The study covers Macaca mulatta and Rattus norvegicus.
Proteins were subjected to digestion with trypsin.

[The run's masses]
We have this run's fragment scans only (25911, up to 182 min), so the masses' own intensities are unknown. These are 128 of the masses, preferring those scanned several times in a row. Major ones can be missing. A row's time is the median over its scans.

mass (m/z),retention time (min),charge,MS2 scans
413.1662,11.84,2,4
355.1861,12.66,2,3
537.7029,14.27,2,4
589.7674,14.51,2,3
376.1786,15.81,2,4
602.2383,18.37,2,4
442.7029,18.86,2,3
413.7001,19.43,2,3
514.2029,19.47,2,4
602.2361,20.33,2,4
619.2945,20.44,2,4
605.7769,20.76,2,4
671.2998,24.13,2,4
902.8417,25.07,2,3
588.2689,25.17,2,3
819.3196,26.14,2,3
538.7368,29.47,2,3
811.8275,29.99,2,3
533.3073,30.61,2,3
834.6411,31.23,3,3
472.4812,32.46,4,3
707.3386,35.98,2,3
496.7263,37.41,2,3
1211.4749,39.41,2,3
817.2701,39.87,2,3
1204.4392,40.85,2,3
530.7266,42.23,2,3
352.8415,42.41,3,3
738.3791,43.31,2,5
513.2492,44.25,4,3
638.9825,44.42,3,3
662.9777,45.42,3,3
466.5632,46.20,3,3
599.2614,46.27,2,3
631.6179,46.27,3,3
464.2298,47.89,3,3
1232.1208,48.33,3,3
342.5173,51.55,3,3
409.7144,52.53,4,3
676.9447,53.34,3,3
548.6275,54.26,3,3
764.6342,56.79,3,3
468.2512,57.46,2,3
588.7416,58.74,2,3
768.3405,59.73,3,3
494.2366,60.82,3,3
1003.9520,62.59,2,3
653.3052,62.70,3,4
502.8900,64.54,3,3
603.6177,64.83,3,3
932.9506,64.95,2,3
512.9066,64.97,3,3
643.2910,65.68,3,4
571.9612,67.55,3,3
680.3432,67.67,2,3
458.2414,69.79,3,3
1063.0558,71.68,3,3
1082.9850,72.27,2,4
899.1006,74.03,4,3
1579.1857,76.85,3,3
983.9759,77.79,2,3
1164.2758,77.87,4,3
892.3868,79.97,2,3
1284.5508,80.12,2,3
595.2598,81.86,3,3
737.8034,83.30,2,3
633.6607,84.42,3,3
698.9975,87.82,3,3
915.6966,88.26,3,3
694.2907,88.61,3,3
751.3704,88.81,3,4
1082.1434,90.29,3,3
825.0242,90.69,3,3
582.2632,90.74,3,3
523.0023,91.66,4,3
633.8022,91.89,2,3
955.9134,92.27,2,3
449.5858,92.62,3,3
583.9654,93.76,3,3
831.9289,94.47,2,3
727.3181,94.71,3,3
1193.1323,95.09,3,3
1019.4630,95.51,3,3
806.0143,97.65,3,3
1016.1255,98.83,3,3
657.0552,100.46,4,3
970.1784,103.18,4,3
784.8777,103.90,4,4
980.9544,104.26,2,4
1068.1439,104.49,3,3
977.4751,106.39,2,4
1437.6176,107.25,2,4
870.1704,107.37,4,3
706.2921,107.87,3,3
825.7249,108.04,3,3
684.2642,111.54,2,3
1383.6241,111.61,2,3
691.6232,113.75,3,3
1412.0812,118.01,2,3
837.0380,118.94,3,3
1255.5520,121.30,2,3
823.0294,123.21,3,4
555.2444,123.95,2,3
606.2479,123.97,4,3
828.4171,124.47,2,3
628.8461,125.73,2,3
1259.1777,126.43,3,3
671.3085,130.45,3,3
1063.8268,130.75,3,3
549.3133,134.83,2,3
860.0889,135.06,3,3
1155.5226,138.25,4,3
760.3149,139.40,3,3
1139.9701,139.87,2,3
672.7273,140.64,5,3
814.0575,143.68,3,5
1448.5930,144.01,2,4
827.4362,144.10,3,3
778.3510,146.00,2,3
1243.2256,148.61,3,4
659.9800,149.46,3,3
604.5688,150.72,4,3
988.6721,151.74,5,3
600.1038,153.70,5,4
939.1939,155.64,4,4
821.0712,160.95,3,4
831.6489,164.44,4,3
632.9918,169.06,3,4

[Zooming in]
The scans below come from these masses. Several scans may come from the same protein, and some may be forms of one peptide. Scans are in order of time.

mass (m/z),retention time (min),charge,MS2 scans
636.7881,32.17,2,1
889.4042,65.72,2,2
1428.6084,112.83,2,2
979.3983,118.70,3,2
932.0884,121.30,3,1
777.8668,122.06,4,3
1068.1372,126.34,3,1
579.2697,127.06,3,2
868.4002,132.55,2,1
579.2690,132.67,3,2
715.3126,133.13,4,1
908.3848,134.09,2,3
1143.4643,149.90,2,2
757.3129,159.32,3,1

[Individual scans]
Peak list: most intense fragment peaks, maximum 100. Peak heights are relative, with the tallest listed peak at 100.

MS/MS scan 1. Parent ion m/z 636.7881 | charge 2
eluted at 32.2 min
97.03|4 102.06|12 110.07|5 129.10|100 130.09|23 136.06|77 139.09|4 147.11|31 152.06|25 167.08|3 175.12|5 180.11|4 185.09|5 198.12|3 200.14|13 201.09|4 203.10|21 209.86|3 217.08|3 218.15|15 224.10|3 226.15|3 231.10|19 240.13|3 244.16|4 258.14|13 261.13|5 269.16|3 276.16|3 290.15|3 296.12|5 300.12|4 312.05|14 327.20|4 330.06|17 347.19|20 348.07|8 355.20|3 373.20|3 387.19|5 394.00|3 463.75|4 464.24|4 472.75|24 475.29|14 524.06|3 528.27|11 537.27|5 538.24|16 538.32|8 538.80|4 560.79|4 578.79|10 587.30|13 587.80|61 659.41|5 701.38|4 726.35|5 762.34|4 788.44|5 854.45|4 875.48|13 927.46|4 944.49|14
Peptide: TES(+79.97)SEALKAEK (confidence 0.98)
From: Microtubule associated protein 1A (EGK_17426, G7MX09)
Identified fragments:
- y1, 147.11
- y2, 276.16
- y3, 347.19
- y4, 475.29
- y6, 659.41
- y7, 788.44
- y8, 875.48
- b2, 231.10
- y1-H2O, 129.10
- y1-NH3, 130.09
- y2-H2O, 258.14
- y9-H3PO4, 944.49
- y9-H3PO4++, 472.75
- y10-H3PO4++, 537.27
- b3-H3PO4, 300.12
- a2, 203.10
- prec-H3PO4++, 587.80
- immonium E, 102.06

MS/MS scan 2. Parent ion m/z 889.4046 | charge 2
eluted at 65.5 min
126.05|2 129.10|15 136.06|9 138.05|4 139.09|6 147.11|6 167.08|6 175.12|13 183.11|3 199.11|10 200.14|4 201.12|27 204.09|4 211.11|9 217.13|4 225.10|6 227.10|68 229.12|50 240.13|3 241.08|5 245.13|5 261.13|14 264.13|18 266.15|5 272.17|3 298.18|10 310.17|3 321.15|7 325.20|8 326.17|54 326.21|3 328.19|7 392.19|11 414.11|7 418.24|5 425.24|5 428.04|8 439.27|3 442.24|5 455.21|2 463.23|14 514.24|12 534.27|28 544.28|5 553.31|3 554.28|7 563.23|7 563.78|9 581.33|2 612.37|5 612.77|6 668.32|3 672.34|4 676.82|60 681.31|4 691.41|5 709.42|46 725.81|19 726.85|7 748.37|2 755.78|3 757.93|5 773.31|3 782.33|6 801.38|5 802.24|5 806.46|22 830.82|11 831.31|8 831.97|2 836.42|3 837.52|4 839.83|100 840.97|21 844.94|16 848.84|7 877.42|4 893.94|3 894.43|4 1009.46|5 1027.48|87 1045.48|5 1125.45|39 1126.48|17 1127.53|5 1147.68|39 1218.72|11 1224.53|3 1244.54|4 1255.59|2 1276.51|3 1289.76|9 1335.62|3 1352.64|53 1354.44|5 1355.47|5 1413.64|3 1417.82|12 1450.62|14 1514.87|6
Peptide: EVVPEVPEEQGS(+79.97)KDR (confidence 0.99)
From: Microtubule associated protein 1A (EGK_17426, G7MX09)
Identified fragments:
- y1, 175.12
- y3, 418.24
- y9, 1125.45
- y9++, 563.23
- y10, 1224.53
- y10++, 612.77
- y12, 1450.62
- y12++, 725.81
- b2, 229.12
- b3, 328.19
- b4, 425.24
- b5, 554.28
- y5-H3PO4, 544.28
- y6-H3PO4, 672.34
- y7-H3PO4, 801.38
- y9-H3PO4, 1027.48
- y9-H3PO4++, 514.24
- y10-H3PO4++, 563.78
- y11-H3PO4, 1255.59
- y12-H3PO4, 1352.64
- y12-H3PO4++, 676.82
- b2-H2O, 211.11
- b3-H2O, 310.17
- a2, 201.12
- internal-VPE, 326.17
- internal-EVPE, 455.21
- internal-PEVPEE, 681.31

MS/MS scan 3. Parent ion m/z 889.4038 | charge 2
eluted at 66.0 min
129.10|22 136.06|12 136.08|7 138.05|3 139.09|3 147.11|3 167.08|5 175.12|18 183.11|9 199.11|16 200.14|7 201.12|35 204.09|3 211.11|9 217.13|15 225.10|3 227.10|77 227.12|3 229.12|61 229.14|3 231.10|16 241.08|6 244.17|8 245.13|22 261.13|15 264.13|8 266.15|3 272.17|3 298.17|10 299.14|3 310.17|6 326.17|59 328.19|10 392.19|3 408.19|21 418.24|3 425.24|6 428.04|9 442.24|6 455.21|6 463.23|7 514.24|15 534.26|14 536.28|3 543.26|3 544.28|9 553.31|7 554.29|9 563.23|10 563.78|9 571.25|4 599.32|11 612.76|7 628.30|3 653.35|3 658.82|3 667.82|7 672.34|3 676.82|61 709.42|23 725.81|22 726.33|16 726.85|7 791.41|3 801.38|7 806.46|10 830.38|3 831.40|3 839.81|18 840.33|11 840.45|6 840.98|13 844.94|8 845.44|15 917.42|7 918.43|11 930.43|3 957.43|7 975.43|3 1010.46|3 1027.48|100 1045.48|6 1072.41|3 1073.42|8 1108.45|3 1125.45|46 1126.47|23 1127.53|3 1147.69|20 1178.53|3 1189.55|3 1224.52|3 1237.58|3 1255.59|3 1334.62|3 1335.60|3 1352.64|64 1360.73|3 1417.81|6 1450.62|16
The same precursor as scan 2. Shared peaks include that scan's y1, y3, y9, y9++, y10, y10++, y12 and y12++.
Peptide: EVVPEVPEEQGS(+79.97)KDR (confidence 0.99)
From: Microtubule associated protein 1A (EGK_17426, G7MX09)
Identified fragments:
- y1, 175.12
- y3, 418.24
- y9, 1125.45
- y9++, 563.23
- y10, 1224.52
- y10++, 612.76
- y12, 1450.62
- y12++, 725.81
- b2, 229.12
- b3, 328.19
- b4, 425.24
- b6, 653.35
- y6-H3PO4, 672.34
- y7-H3PO4, 801.38
- y8-H3PO4, 930.43
- y9-H3PO4, 1027.48
- y9-H3PO4++, 514.24
- y10-H3PO4++, 563.78
- y11-H3PO4, 1255.59
- y11-H3PO4++, 628.30
- y12-H3PO4, 1352.64
- y12-H3PO4++, 676.82
- b2-H2O, 211.11
- b3-H2O, 310.17
- a2, 201.12
- internal-PE-CO, 199.11
- internal-PE, 227.10
- internal-VPE, 326.17
- internal-EVPE, 455.21

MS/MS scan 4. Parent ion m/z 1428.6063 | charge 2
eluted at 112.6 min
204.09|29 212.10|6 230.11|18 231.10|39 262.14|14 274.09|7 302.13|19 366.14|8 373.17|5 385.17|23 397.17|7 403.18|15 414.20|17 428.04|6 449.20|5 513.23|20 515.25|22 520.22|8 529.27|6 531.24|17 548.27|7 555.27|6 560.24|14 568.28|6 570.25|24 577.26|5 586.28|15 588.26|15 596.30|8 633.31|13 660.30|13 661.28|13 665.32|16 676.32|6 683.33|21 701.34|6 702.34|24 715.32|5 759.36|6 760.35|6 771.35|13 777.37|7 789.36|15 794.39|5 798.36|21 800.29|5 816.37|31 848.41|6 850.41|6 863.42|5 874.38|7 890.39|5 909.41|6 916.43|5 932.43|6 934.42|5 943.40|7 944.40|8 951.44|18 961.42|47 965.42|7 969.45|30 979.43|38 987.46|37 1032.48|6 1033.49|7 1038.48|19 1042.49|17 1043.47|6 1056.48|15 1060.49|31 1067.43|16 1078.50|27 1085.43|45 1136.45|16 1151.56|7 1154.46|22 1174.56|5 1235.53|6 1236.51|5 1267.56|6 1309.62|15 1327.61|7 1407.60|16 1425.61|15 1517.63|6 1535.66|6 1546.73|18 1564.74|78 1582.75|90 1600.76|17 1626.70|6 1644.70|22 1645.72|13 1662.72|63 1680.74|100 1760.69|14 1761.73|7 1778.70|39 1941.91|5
Peptide: TEATQGLDYVPSAGTIS(+79.97)PTSS(+79.97)LEEDK (confidence 0.90)
From: Microtubule associated protein 1A (EGK_17426, G7MX09)
Identified fragments:
- y2, 262.14
- y4, 520.22
- y5, 633.31
- y9, 1085.43
- y16, 1778.70
- b2, 231.10
- b3, 302.13
- b4, 403.18
- b5, 531.24
- b6, 588.26
- b7, 701.34
- b8, 816.37
- b9, 979.43
- b10, 1078.50
- y3-H2O, 373.17
- y7-H3PO4, 789.36
- y9-H3PO4, 987.46
- y9-H2O, 1067.43
- y10-H3PO4, 1154.46
- y13-H3PO4, 1425.61
- y16-H3PO4, 1680.74
- y16-H2O, 1760.69
- b4-H2O, 385.17
- b5-H2O, 513.23
- b6-H2O, 570.25
- b7-H2O, 683.33
- b8-H2O, 798.36
- b9-H2O, 961.42
- b10-H2O, 1060.49
- a9, 951.44
- internal-TQ-H2O, 212.10
- internal-TQ, 230.11
- internal-QGLD, 414.20
- internal-GLDY, 449.20

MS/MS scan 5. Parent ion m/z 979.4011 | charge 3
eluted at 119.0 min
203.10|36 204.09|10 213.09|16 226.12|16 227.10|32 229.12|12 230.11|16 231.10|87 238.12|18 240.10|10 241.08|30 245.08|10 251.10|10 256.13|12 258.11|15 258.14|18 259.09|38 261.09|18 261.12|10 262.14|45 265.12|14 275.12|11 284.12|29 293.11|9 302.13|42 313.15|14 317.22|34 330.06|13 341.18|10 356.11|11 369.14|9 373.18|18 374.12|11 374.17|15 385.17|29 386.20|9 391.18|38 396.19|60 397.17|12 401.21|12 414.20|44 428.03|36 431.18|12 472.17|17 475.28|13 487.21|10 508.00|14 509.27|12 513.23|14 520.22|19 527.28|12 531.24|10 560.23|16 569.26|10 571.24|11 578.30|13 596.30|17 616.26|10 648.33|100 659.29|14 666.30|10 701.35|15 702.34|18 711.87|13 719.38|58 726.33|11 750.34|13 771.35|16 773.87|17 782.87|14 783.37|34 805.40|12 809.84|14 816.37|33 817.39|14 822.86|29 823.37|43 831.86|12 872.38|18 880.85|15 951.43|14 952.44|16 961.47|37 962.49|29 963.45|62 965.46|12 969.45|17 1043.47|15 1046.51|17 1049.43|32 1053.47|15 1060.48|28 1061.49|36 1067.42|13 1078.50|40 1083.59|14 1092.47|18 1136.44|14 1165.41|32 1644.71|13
Peptide: TEATQGLDYVPSAGTIS(+79.97)PTS(+79.97)S(+79.97)LEEDK (confidence 0.45); TEATQGLDYVPSAGTIS(+79.97)PT(+79.97)SS(+79.97)LEEDK (confidence 0.25); another sequence or form (confidence 0.30)
The peaks do not settle the modification site.
From: Microtubule associated protein 1A (EGK_17426, G7MX09), if the peptide is right
Identified fragments, taking the likeliest candidate:
- y2, 262.14
- y3, 391.18
- y4, 520.22
- y9, 1165.41
- b2, 231.10
- b3, 302.13
- b5, 531.24
- b7, 701.35
- b8, 816.37
- b10, 1078.50
- y3-H2O, 373.18
- y6-H3PO4, 702.34
- y9-H3PO4, 1067.42
- y16-H3PO4++, 880.85
- b2-H2O, 213.09
- b3-H2O, 284.12
- b4-H2O, 385.17
- b5-H2O, 513.23
- b6-NH3, 571.24
- b10-H2O, 1060.48
- b10-NH3, 1061.49
- a2, 203.10
- internal-AGT, 230.11
- internal-PSA-H2O, 238.12
- internal-PSA, 256.13
- internal-PSAG, 313.15
- internal-QGLD, 414.20
- internal-PSAGTI, 527.28

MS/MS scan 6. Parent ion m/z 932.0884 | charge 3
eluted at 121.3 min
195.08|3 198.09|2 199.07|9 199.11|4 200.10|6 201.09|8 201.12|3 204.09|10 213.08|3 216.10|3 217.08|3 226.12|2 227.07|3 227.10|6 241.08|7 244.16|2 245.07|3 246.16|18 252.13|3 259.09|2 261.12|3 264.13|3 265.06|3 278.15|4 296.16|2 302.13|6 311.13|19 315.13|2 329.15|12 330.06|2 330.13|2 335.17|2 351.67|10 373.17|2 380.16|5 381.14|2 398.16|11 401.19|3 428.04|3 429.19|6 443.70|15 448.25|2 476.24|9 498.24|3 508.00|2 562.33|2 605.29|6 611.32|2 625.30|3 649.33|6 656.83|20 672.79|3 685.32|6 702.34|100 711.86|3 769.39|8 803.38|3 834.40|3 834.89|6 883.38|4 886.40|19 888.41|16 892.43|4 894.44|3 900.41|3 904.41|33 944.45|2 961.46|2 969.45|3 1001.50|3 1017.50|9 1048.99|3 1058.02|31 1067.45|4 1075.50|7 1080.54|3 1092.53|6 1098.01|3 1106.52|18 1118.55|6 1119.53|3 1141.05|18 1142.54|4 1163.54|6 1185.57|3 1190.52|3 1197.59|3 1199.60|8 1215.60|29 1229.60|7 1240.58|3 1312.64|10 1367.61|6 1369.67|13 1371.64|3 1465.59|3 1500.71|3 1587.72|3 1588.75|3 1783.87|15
Peptide: EAQSPS(+79.97)PPHPVSMGPPTLW(+15.99)PETEAR (confidence 0.99)
From: a variant or close relative of Microtubule associated protein 1A (EGK_17426, G7MX09)
Identified fragments:
- y2, 246.16
- y4, 476.24
- y5, 605.29
- y6, 702.34
- y6++, 351.67
- y7, 904.41
- y8, 1017.50
- y9, 1118.55
- y10, 1215.60
- y11, 1312.64
- y11++, 656.83
- y12, 1369.67
- y13, 1500.71
- y14, 1587.72
- y16, 1783.87
- y16++, 892.43
- y19++, 1058.02
- b2, 201.09
- b3, 329.15
- y6-NH3, 685.32
- y7-H2O, 886.40
- y7-H2O++, 443.70
- y10-H2O, 1197.59
- y20-H3PO4++, 1092.53
- y21-H3PO4++, 1141.05
- b3-H2O, 311.13
- b4-H2O, 398.16
- b14-NH3, 1465.59
- internal-QS-H2O, 198.09
- internal-PT, 199.11
- internal-AQ, 200.10
- internal-QS, 216.10
- internal-PE, 227.10
- internal-GPP, 252.13
- internal-PS(+79.97), 265.06
- internal-PPT-H2O, 278.15
- internal-PPT, 296.16
- internal-TEA, 302.13
- internal-PPTLW(+15.99), 611.32

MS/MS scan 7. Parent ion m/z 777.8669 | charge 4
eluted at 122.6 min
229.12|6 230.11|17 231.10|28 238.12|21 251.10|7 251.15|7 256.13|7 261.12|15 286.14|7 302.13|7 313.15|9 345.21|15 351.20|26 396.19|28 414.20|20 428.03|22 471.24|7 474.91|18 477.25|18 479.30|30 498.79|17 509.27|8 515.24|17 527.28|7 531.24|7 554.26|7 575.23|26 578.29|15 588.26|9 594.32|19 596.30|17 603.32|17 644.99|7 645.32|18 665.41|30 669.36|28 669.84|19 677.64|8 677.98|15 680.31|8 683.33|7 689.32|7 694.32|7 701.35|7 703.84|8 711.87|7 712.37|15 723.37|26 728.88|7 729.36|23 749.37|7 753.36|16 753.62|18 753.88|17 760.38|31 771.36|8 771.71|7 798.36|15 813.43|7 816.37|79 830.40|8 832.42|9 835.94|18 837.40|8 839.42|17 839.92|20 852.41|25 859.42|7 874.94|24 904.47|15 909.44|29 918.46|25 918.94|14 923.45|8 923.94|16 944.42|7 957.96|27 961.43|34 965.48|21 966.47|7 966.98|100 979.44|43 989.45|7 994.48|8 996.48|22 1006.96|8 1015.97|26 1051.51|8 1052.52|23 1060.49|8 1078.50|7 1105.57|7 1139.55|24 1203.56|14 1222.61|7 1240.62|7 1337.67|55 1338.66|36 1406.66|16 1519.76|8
Relative to scan 4, this peptide measures about 252.24 Da heavier. The peaks in common include that scan's b2, b3, b5, b6, b7, b8, b9 and b10. Shifted by that mass: scan 4's y9 to 1337.67 (y12 here).
Peptide: TEATQGLDYVPSAGTIS(+79.97)PTSSLEEDKGFK (confidence 0.99)
From: Microtubule associated protein 1A (EGK_17426, G7MX09)
Identified fragments:
- y3, 351.20
- y4, 479.30
- y5, 594.32
- y6, 723.37
- y7, 852.41
- y8, 965.48
- y9, 1052.52
- y10, 1139.55
- y11, 1240.62
- y12, 1337.67
- y17++, 923.94
- y19++, 1015.97
- y19+++, 677.64
- b2, 231.10
- b3, 302.13
- b5, 531.24
- b6, 588.26
- b7, 701.35
- b8, 816.37
- b9, 979.44
- b10, 1078.50
- y11-H2O, 1222.61
- y13-H3PO4, 1406.66
- y13-H3PO4++, 703.84
- y14-H3PO4, 1519.76
- y14-H3PO4++, 760.38
- y16-H3PO4++, 839.42
- y17-H3PO4++, 874.94
- y18-H3PO4++, 918.46
- y19-H3PO4++, 966.98
- y19-H2O++, 1006.96
- b7-H2O, 683.33
- b8-H2O, 798.36
- b9-H2O, 961.43
- b10-H2O, 1060.49
- prec-H3PO4++++, 753.36
- internal-LD, 229.12
- internal-TQ, 230.11
- internal-PSA-H2O, 238.12
- internal-PSA, 256.13
- internal-GLD, 286.14
- internal-PSAG, 313.15
- internal-QGLD, 414.20
- internal-PSAGTI, 527.28
- y19+++ isotope, 677.98
- y16-H3PO4++ isotope, 839.92

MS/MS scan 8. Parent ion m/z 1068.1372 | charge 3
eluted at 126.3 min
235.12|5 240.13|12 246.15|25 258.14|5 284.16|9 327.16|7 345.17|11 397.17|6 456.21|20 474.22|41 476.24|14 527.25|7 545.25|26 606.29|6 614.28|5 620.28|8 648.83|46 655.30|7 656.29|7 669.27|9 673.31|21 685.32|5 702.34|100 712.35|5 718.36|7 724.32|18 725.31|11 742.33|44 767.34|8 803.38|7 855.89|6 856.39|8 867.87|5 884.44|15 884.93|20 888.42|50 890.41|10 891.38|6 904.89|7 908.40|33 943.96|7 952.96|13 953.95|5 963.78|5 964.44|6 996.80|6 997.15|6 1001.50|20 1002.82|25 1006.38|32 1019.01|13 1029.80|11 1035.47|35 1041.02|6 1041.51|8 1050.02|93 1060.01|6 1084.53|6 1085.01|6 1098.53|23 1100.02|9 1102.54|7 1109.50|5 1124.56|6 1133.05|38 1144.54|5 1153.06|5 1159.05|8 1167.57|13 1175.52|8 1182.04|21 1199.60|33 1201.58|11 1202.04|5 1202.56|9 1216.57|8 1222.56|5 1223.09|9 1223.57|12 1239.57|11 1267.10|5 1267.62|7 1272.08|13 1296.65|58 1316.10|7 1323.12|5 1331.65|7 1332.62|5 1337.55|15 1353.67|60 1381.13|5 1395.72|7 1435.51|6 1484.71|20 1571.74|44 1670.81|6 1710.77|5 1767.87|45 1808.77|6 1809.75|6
Against scan 6, this peptide measures about 408.15 Da heavier. The peaks in common include that scan's y2, y4 and y6.
Peptide: SEKEAQS(+79.97)PS(+79.97)PPHPVSMGPPTLWPETEAR (confidence 0.99)
From: a variant or close relative of Microtubule associated protein 1A (EGK_17426, G7MX09)
Identified fragments:
- y2, 246.15
- y4, 476.24
- y6, 702.34
- y7, 888.42
- y8, 1001.50
- y9, 1102.54
- y10, 1199.60
- y11, 1296.65
- y11++, 648.83
- y12, 1353.67
- y13, 1484.71
- y14, 1571.74
- y15, 1670.81
- y16, 1767.87
- y16++, 884.44
- y17++, 952.96
- y19++, 1050.02
- y21++, 1182.04
- b3, 345.17
- b4, 474.22
- b5, 545.25
- b6, 673.31
- y9-H2O, 1084.53
- y17-H2O++, 943.96
- y19-H2O++, 1041.02
- y19-NH3++, 1041.51
- y21-H3PO4++, 1133.05
- y24-H3PO4++, 1316.10
- b3-H2O, 327.16
- b4-H2O, 456.21
- b6-H2O, 655.30
- b6-NH3, 656.29
- b7-H3PO4, 742.33
- b9-H3PO4, 1006.38
- b12-H3PO4, 1337.55
- b12-H3PO4++, 669.27
- b14-H3PO4++, 767.34
- b17-H3PO4++, 904.89
- b22-H3PO4++, 1202.04
- prec-H3PO4+++, 1035.47
- internal-PH, 235.12
- internal-EK-H2O, 240.13
- internal-EK, 258.14
- internal-PVS, 284.16
- y16++ isotope, 884.93

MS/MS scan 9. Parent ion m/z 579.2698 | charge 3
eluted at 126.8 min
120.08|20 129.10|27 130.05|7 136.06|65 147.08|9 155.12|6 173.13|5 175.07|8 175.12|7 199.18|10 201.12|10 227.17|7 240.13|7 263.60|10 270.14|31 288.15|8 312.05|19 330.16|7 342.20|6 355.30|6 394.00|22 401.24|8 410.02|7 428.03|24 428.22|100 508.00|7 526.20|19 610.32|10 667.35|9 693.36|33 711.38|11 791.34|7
Peptide: SSLLLDTVT(+79.97)SIPSS(+79.97)R (confidence 0.20); SSLLLDTVTS(+79.97)IPSS(+79.97)R (confidence 0.15); SSLLLDTVT(+79.97)SIPS(+79.97)SR (confidence 0.15); SSLLLDTVTS(+79.97)IPS(+79.97)SR (confidence 0.15); another sequence or form (confidence 0.35)
The peaks do not settle the modification site.
From: Microtubule associated protein 1A (EGK_17426, G7MX09), if the peptide is right
Identified fragments, taking the likeliest candidate:
- y1, 175.12
- y4, 526.20
- y4++, 263.60
- b2, 175.07
- b3, 288.15
- b4, 401.24
- y4-H3PO4, 428.22
- b3-H2O, 270.14
- a2, 147.08
- internal-LDT, 330.16
- internal-LLD, 342.20

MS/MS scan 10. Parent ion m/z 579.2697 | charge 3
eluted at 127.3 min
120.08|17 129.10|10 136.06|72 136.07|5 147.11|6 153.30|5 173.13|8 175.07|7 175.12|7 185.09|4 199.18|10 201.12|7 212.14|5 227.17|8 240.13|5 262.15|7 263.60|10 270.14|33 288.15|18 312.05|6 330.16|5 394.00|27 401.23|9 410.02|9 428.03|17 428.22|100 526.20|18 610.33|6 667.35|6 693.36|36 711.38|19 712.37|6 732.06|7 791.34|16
Peptide: SSLLLDTVT(+79.97)SIPS(+79.97)SR (confidence 0.30); SSLLLDTVTS(+79.97)IPS(+79.97)SR (confidence 0.25); SSLLLDT(+79.97)VTSIPS(+79.97)SR (confidence 0.20); SSLLLDTVT(+79.97)SIPSS(+79.97)R (confidence 0.05); another sequence or form (confidence 0.20)
The peaks do not settle the modification site.
From: Microtubule associated protein 1A (EGK_17426, G7MX09), if the peptide is right
Identified fragments, taking the likeliest candidate:
- y1, 175.12
- y2, 262.15
- y4, 526.20
- y4++, 263.60
- b2, 175.07
- b3, 288.15
- b4, 401.23
- y4-H3PO4, 428.22
- b3-H2O, 270.14
- internal-LDT, 330.16

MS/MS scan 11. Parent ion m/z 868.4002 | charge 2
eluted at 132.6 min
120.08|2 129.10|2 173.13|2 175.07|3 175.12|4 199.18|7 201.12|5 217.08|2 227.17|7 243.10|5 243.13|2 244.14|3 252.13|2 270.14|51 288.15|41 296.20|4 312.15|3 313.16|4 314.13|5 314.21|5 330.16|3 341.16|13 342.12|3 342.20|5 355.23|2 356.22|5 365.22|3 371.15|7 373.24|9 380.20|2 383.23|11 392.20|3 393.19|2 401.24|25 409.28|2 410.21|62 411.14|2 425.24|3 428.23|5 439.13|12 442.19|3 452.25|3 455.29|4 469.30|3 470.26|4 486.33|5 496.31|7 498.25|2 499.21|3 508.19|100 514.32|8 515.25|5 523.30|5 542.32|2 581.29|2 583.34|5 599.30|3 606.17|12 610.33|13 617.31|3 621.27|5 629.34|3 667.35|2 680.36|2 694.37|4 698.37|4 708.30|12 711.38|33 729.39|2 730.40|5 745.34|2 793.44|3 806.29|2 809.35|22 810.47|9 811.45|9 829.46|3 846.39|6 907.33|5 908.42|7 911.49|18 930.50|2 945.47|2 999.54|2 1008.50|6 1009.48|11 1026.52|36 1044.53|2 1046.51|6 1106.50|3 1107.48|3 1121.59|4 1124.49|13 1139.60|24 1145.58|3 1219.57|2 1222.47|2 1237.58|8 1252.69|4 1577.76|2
Peptide: SSLLLDTVTSIPS(+79.97)S(+79.97)R (confidence 0.99)
From: Microtubule associated protein 1A (EGK_17426, G7MX09)
Identified fragments:
- y1, 175.12
- y2, 342.12
- y4, 606.17
- y6, 806.29
- y7, 907.33
- y10, 1222.47
- b2, 175.07
- b3, 288.15
- b4, 401.24
- b5, 514.32
- b6, 629.34
- b7, 730.40
- b8, 829.46
- b9, 930.50
- y2-H3PO4, 244.14
- y3-H3PO4, 411.14
- y4-H3PO4, 508.19
- y5-H3PO4, 621.27
- y6-H3PO4, 708.30
- y7-H3PO4, 809.35
- y8-H3PO4, 908.42
- y9-H3PO4, 1009.48
- y10-H3PO4, 1124.49
- y11-H3PO4, 1237.58
- b3-H2O, 270.14
- b4-H2O, 383.23
- b5-H2O, 496.31
- b8-H2O, 811.45
- b10-H2O, 999.54
- a4, 373.24
- a5, 486.33
- internal-SL-CO, 173.13
- internal-LL-CO, 199.18
- internal-SL, 201.12
- internal-DT, 217.08
- internal-LL, 227.17
- internal-SLL-H2O, 296.20
- internal-LDT-H2O, 312.15
- internal-SLL, 314.21
- internal-LDT, 330.16
- internal-LLD, 342.20
- internal-LLLD, 455.29

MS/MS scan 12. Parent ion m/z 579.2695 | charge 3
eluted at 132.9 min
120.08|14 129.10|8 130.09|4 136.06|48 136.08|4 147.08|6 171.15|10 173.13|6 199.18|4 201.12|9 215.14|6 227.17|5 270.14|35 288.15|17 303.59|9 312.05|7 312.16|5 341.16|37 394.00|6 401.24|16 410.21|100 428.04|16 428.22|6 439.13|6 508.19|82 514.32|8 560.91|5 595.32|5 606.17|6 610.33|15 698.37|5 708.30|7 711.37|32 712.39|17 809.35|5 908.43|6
The same neutral mass as scan 11, in a different charge state and at about the same time. The peaks in common include scan 11's b3, b4, b5 and y4.
Peptide: SSLLLDTVTSIPS(+79.97)S(+79.97)R (confidence 0.95)
From: Microtubule associated protein 1A (EGK_17426, G7MX09)
Identified fragments:
- y4, 606.17
- y4++, 303.59
- b3, 288.15
- b4, 401.24
- b5, 514.32
- y4-H3PO4, 508.19
- y6-H3PO4, 708.30
- y7-H3PO4, 809.35
- b3-H2O, 270.14
- b7-H2O, 712.39
- a2, 147.08

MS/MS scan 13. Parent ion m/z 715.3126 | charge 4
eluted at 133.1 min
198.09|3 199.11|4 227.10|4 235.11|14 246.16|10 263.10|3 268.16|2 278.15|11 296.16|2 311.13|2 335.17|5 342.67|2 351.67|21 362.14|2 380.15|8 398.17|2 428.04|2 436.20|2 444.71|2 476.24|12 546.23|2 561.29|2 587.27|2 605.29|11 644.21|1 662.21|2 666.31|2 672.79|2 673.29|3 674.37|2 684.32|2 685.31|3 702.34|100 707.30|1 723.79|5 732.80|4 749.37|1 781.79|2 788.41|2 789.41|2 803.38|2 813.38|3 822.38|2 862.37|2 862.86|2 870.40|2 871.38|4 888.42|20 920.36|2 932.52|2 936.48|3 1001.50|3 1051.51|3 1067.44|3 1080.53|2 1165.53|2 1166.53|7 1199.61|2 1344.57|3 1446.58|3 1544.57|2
Against scan 6, this peptide measures about 63.98 Da heavier. The peaks in common include that scan's y2, y4, y5, y6 and y6++.
Peptide: EAQS(+79.97)PS(+79.97)PPHPVSMGPPTLWPETEAR (confidence 0.65); EAQS(+79.97)PSPPHPVS(+79.97)MGPPTLWPETEAR (confidence 0.15); EAQSPS(+79.97)PPHPVS(+79.97)MGPPTLWPETEAR (confidence 0.05)
The peaks do not settle the modification site.
From: a variant or close relative of Microtubule associated protein 1A (EGK_17426, G7MX09)
Identified fragments, taking the likeliest candidate:
- y2, 246.16
- y4, 476.24
- y5, 605.29
- y6, 702.34
- y6++, 351.67
- y7, 888.42
- y7++, 444.71
- y8, 1001.50
- y10, 1199.61
- b14++, 781.79
- y5-H2O, 587.27
- y6-H2O, 684.32
- y6-NH3, 685.31
- y6-H2O++, 342.67
- y7-H2O, 870.40
- y7-NH3++, 436.20
- b3-H2O, 311.13
- b4-H3PO4, 398.17
- b6-H3PO4, 662.21
- b14-H2O, 1544.57
- b14-H3PO4++, 732.80
- b17-H2O++, 920.36
- internal-PT, 199.11
- internal-PE, 227.10
- internal-PPT-H2O, 278.15
- internal-PPT, 296.16

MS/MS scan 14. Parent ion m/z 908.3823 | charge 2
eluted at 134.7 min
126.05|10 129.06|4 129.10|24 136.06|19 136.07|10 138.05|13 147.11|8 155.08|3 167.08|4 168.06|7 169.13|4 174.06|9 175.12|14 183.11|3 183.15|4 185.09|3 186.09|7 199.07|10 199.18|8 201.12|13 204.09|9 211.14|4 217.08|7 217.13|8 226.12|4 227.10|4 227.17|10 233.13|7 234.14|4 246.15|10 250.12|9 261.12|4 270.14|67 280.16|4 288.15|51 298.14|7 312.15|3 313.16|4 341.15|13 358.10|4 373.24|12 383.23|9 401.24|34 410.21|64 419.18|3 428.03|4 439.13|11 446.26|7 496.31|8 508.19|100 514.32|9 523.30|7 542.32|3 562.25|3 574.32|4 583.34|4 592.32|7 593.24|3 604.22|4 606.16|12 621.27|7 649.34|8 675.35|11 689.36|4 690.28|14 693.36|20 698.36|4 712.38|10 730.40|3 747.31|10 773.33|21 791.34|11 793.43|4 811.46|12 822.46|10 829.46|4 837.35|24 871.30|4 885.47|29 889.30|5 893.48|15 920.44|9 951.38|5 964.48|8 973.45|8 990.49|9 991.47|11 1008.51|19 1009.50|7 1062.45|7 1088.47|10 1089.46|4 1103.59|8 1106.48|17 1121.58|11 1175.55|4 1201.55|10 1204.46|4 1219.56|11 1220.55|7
Against scan 12, this peptide measures about 79.96 Da heavier. Shared peaks include scan 12's b3, b4, b5 and y4.
Peptide: SSLLLDTVT(+79.97)SIPS(+79.97)S(+79.97)R (confidence 0.55); SSLLLDTVTS(+79.97)IPS(+79.97)S(+79.97)R (confidence 0.35); SSLLLDT(+79.97)VTSIPS(+79.97)S(+79.97)R (confidence 0.05)
The peaks do not settle the modification site.
From: Microtubule associated protein 1A (EGK_17426, G7MX09)
Identified fragments, taking the likeliest candidate:
- y1, 175.12
- y4, 606.16
- b3, 288.15
- b4, 401.24
- b5, 514.32
- b8, 829.46
- y4-H3PO4, 508.19
- y5-H3PO4, 621.27
- y10-H3PO4, 1204.46
- b3-H2O, 270.14
- b4-H2O, 383.23
- b5-H2O, 496.31
- b7-H2O, 712.38
- b8-H2O, 811.46
- a4, 373.24

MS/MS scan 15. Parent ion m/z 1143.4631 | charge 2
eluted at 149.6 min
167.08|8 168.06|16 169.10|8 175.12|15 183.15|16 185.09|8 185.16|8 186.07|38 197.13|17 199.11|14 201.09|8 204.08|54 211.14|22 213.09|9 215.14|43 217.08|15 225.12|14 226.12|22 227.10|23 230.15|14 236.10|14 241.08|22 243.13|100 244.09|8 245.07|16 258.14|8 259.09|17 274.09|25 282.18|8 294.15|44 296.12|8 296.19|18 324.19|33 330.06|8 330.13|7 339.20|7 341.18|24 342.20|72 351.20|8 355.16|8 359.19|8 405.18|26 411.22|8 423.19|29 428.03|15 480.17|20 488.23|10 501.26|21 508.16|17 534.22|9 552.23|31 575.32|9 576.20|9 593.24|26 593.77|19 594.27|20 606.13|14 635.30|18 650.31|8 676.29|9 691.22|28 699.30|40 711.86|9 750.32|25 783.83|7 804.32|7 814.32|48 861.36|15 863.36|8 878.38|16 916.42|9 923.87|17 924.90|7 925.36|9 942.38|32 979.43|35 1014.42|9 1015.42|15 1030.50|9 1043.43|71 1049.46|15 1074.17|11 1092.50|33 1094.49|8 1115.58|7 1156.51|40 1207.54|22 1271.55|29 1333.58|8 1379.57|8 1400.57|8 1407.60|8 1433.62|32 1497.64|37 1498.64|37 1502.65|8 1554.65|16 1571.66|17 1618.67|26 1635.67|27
Peptide: ELVLS(+79.97)S(+79.97)PEDLTQDFEEM(+15.99)K (confidence 0.99)
From: Microtubule associated protein 1A (EGK_17426, G7MX09)
Identified fragments:
- y2, 294.15
- y3, 423.19
- y4, 552.23
- y5, 699.30
- y6, 814.32
- y7, 942.38
- y8, 1043.43
- y9, 1156.51
- y10, 1271.55
- y11, 1400.57
- y12, 1497.64
- b2, 243.13
- b3, 342.20
- y2-CH4SO, 230.15
- y3-CH4SO, 359.19
- y3-H2O, 405.18
- y4-CH4SO, 488.23
- y4-H2O, 534.22
- y5-CH4SO, 635.30
- y7-CH4SO, 878.38
- y7-NH3, 925.36
- y8-CH4SO, 979.43
- y10-CH4SO, 1207.54
- y13-H3PO4++, 783.83
- y15-H3PO4++, 923.87
- b2-H2O, 225.12
- b3-H2O, 324.19
- a2, 215.14
- y12 isotope, 1498.64

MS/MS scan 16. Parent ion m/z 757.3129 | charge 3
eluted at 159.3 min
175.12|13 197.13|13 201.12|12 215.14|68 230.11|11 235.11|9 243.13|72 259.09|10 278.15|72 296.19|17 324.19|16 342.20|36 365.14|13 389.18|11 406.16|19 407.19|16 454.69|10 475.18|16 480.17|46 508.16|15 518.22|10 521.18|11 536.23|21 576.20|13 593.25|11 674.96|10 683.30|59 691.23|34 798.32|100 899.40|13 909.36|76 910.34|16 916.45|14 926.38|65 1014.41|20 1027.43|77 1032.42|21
Relative to scan 15, the neutral mass is about 15.99 Da lighter. Shared peaks include that scan's b2 and b3. Shifted by that mass: scan 15's y2 to 278.15, y3 to 407.19, y4 to 536.23, y5 to 683.30, y6 to 798.32.
Peptide: ELVLS(+79.97)S(+79.97)PEDLTQDFEEMK (confidence 0.99)
From: Microtubule associated protein 1A (EGK_17426, G7MX09)
Identified fragments:
- y2, 278.15
- y3, 407.19
- y4, 536.23
- y5, 683.30
- y6, 798.32
- y7, 926.38
- y8, 1027.43
- b2, 243.13
- b3, 342.20
- y3-H2O, 389.18
- y4-H2O, 518.22
- y7-NH3, 909.36
- y7-H2O++, 454.69
- b3-H2O, 324.19
- b9-H3PO4, 1032.42
- a2, 215.14
- internal-TQ, 230.11
- internal-EE, 259.09
- internal-FEE, 406.16
- internal-DFEE, 521.18

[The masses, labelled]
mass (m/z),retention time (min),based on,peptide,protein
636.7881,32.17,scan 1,TES(+79.97)SEALKAEK,Microtubule associated protein 1A (G7MX09)
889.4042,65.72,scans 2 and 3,EVVPEVPEEQGS(+79.97)KDR,Microtubule associated protein 1A (G7MX09)
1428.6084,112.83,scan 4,TEATQGLDYVPSAGTIS(+79.97)PTSS(+79.97)LEEDK,Microtubule associated protein 1A (G7MX09)
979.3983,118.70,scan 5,TEATQGLDYVPSAGTIS(+79.97)PTS(+79.97)S(+79.97)LEEDK (only a guess),"Microtubule associated protein 1A (G7MX09), if the peptide is right"
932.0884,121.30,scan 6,EAQSPS(+79.97)PPHPVSMGPPTLW(+15.99)PETEAR,a variant or close relative of Microtubule associated protein 1A (G7MX09)
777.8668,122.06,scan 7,TEATQGLDYVPSAGTIS(+79.97)PTSSLEEDKGFK,Microtubule associated protein 1A (G7MX09)
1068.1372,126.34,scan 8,SEKEAQS(+79.97)PS(+79.97)PPHPVSMGPPTLWPETEAR,a variant or close relative of Microtubule associated protein 1A (G7MX09)
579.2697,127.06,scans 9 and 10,SSLLLDTVT(+79.97)SIPS(+79.97)SR (only a guess),"Microtubule associated protein 1A (G7MX09), if the peptide is right"
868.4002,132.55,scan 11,SSLLLDTVTSIPS(+79.97)S(+79.97)R,Microtubule associated protein 1A (G7MX09)
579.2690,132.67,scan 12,SSLLLDTVTSIPS(+79.97)S(+79.97)R,Microtubule associated protein 1A (G7MX09)
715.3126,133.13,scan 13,EAQS(+79.97)PS(+79.97)PPHPVSMGPPTLWPETEAR (site uncertain),a variant or close relative of Microtubule associated protein 1A (G7MX09)
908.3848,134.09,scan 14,SSLLLDTVT(+79.97)SIPS(+79.97)S(+79.97)R (site uncertain),Microtubule associated protein 1A (G7MX09)
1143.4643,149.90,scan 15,ELVLS(+79.97)S(+79.97)PEDLTQDFEEM(+15.99)K,Microtubule associated protein 1A (G7MX09)
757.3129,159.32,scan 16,ELVLS(+79.97)S(+79.97)PEDLTQDFEEMK,Microtubule associated protein 1A (G7MX09)

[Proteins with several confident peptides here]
- Scans 1, 2, 3, 4, 6, 7, 8, 11, 12, 13, 14, 15 and 16: 8 peptides of Microtubule associated protein 1A (EGK_17426, G7MX09) or of its close relatives. Scans 5, 9 and 10 may belong here too.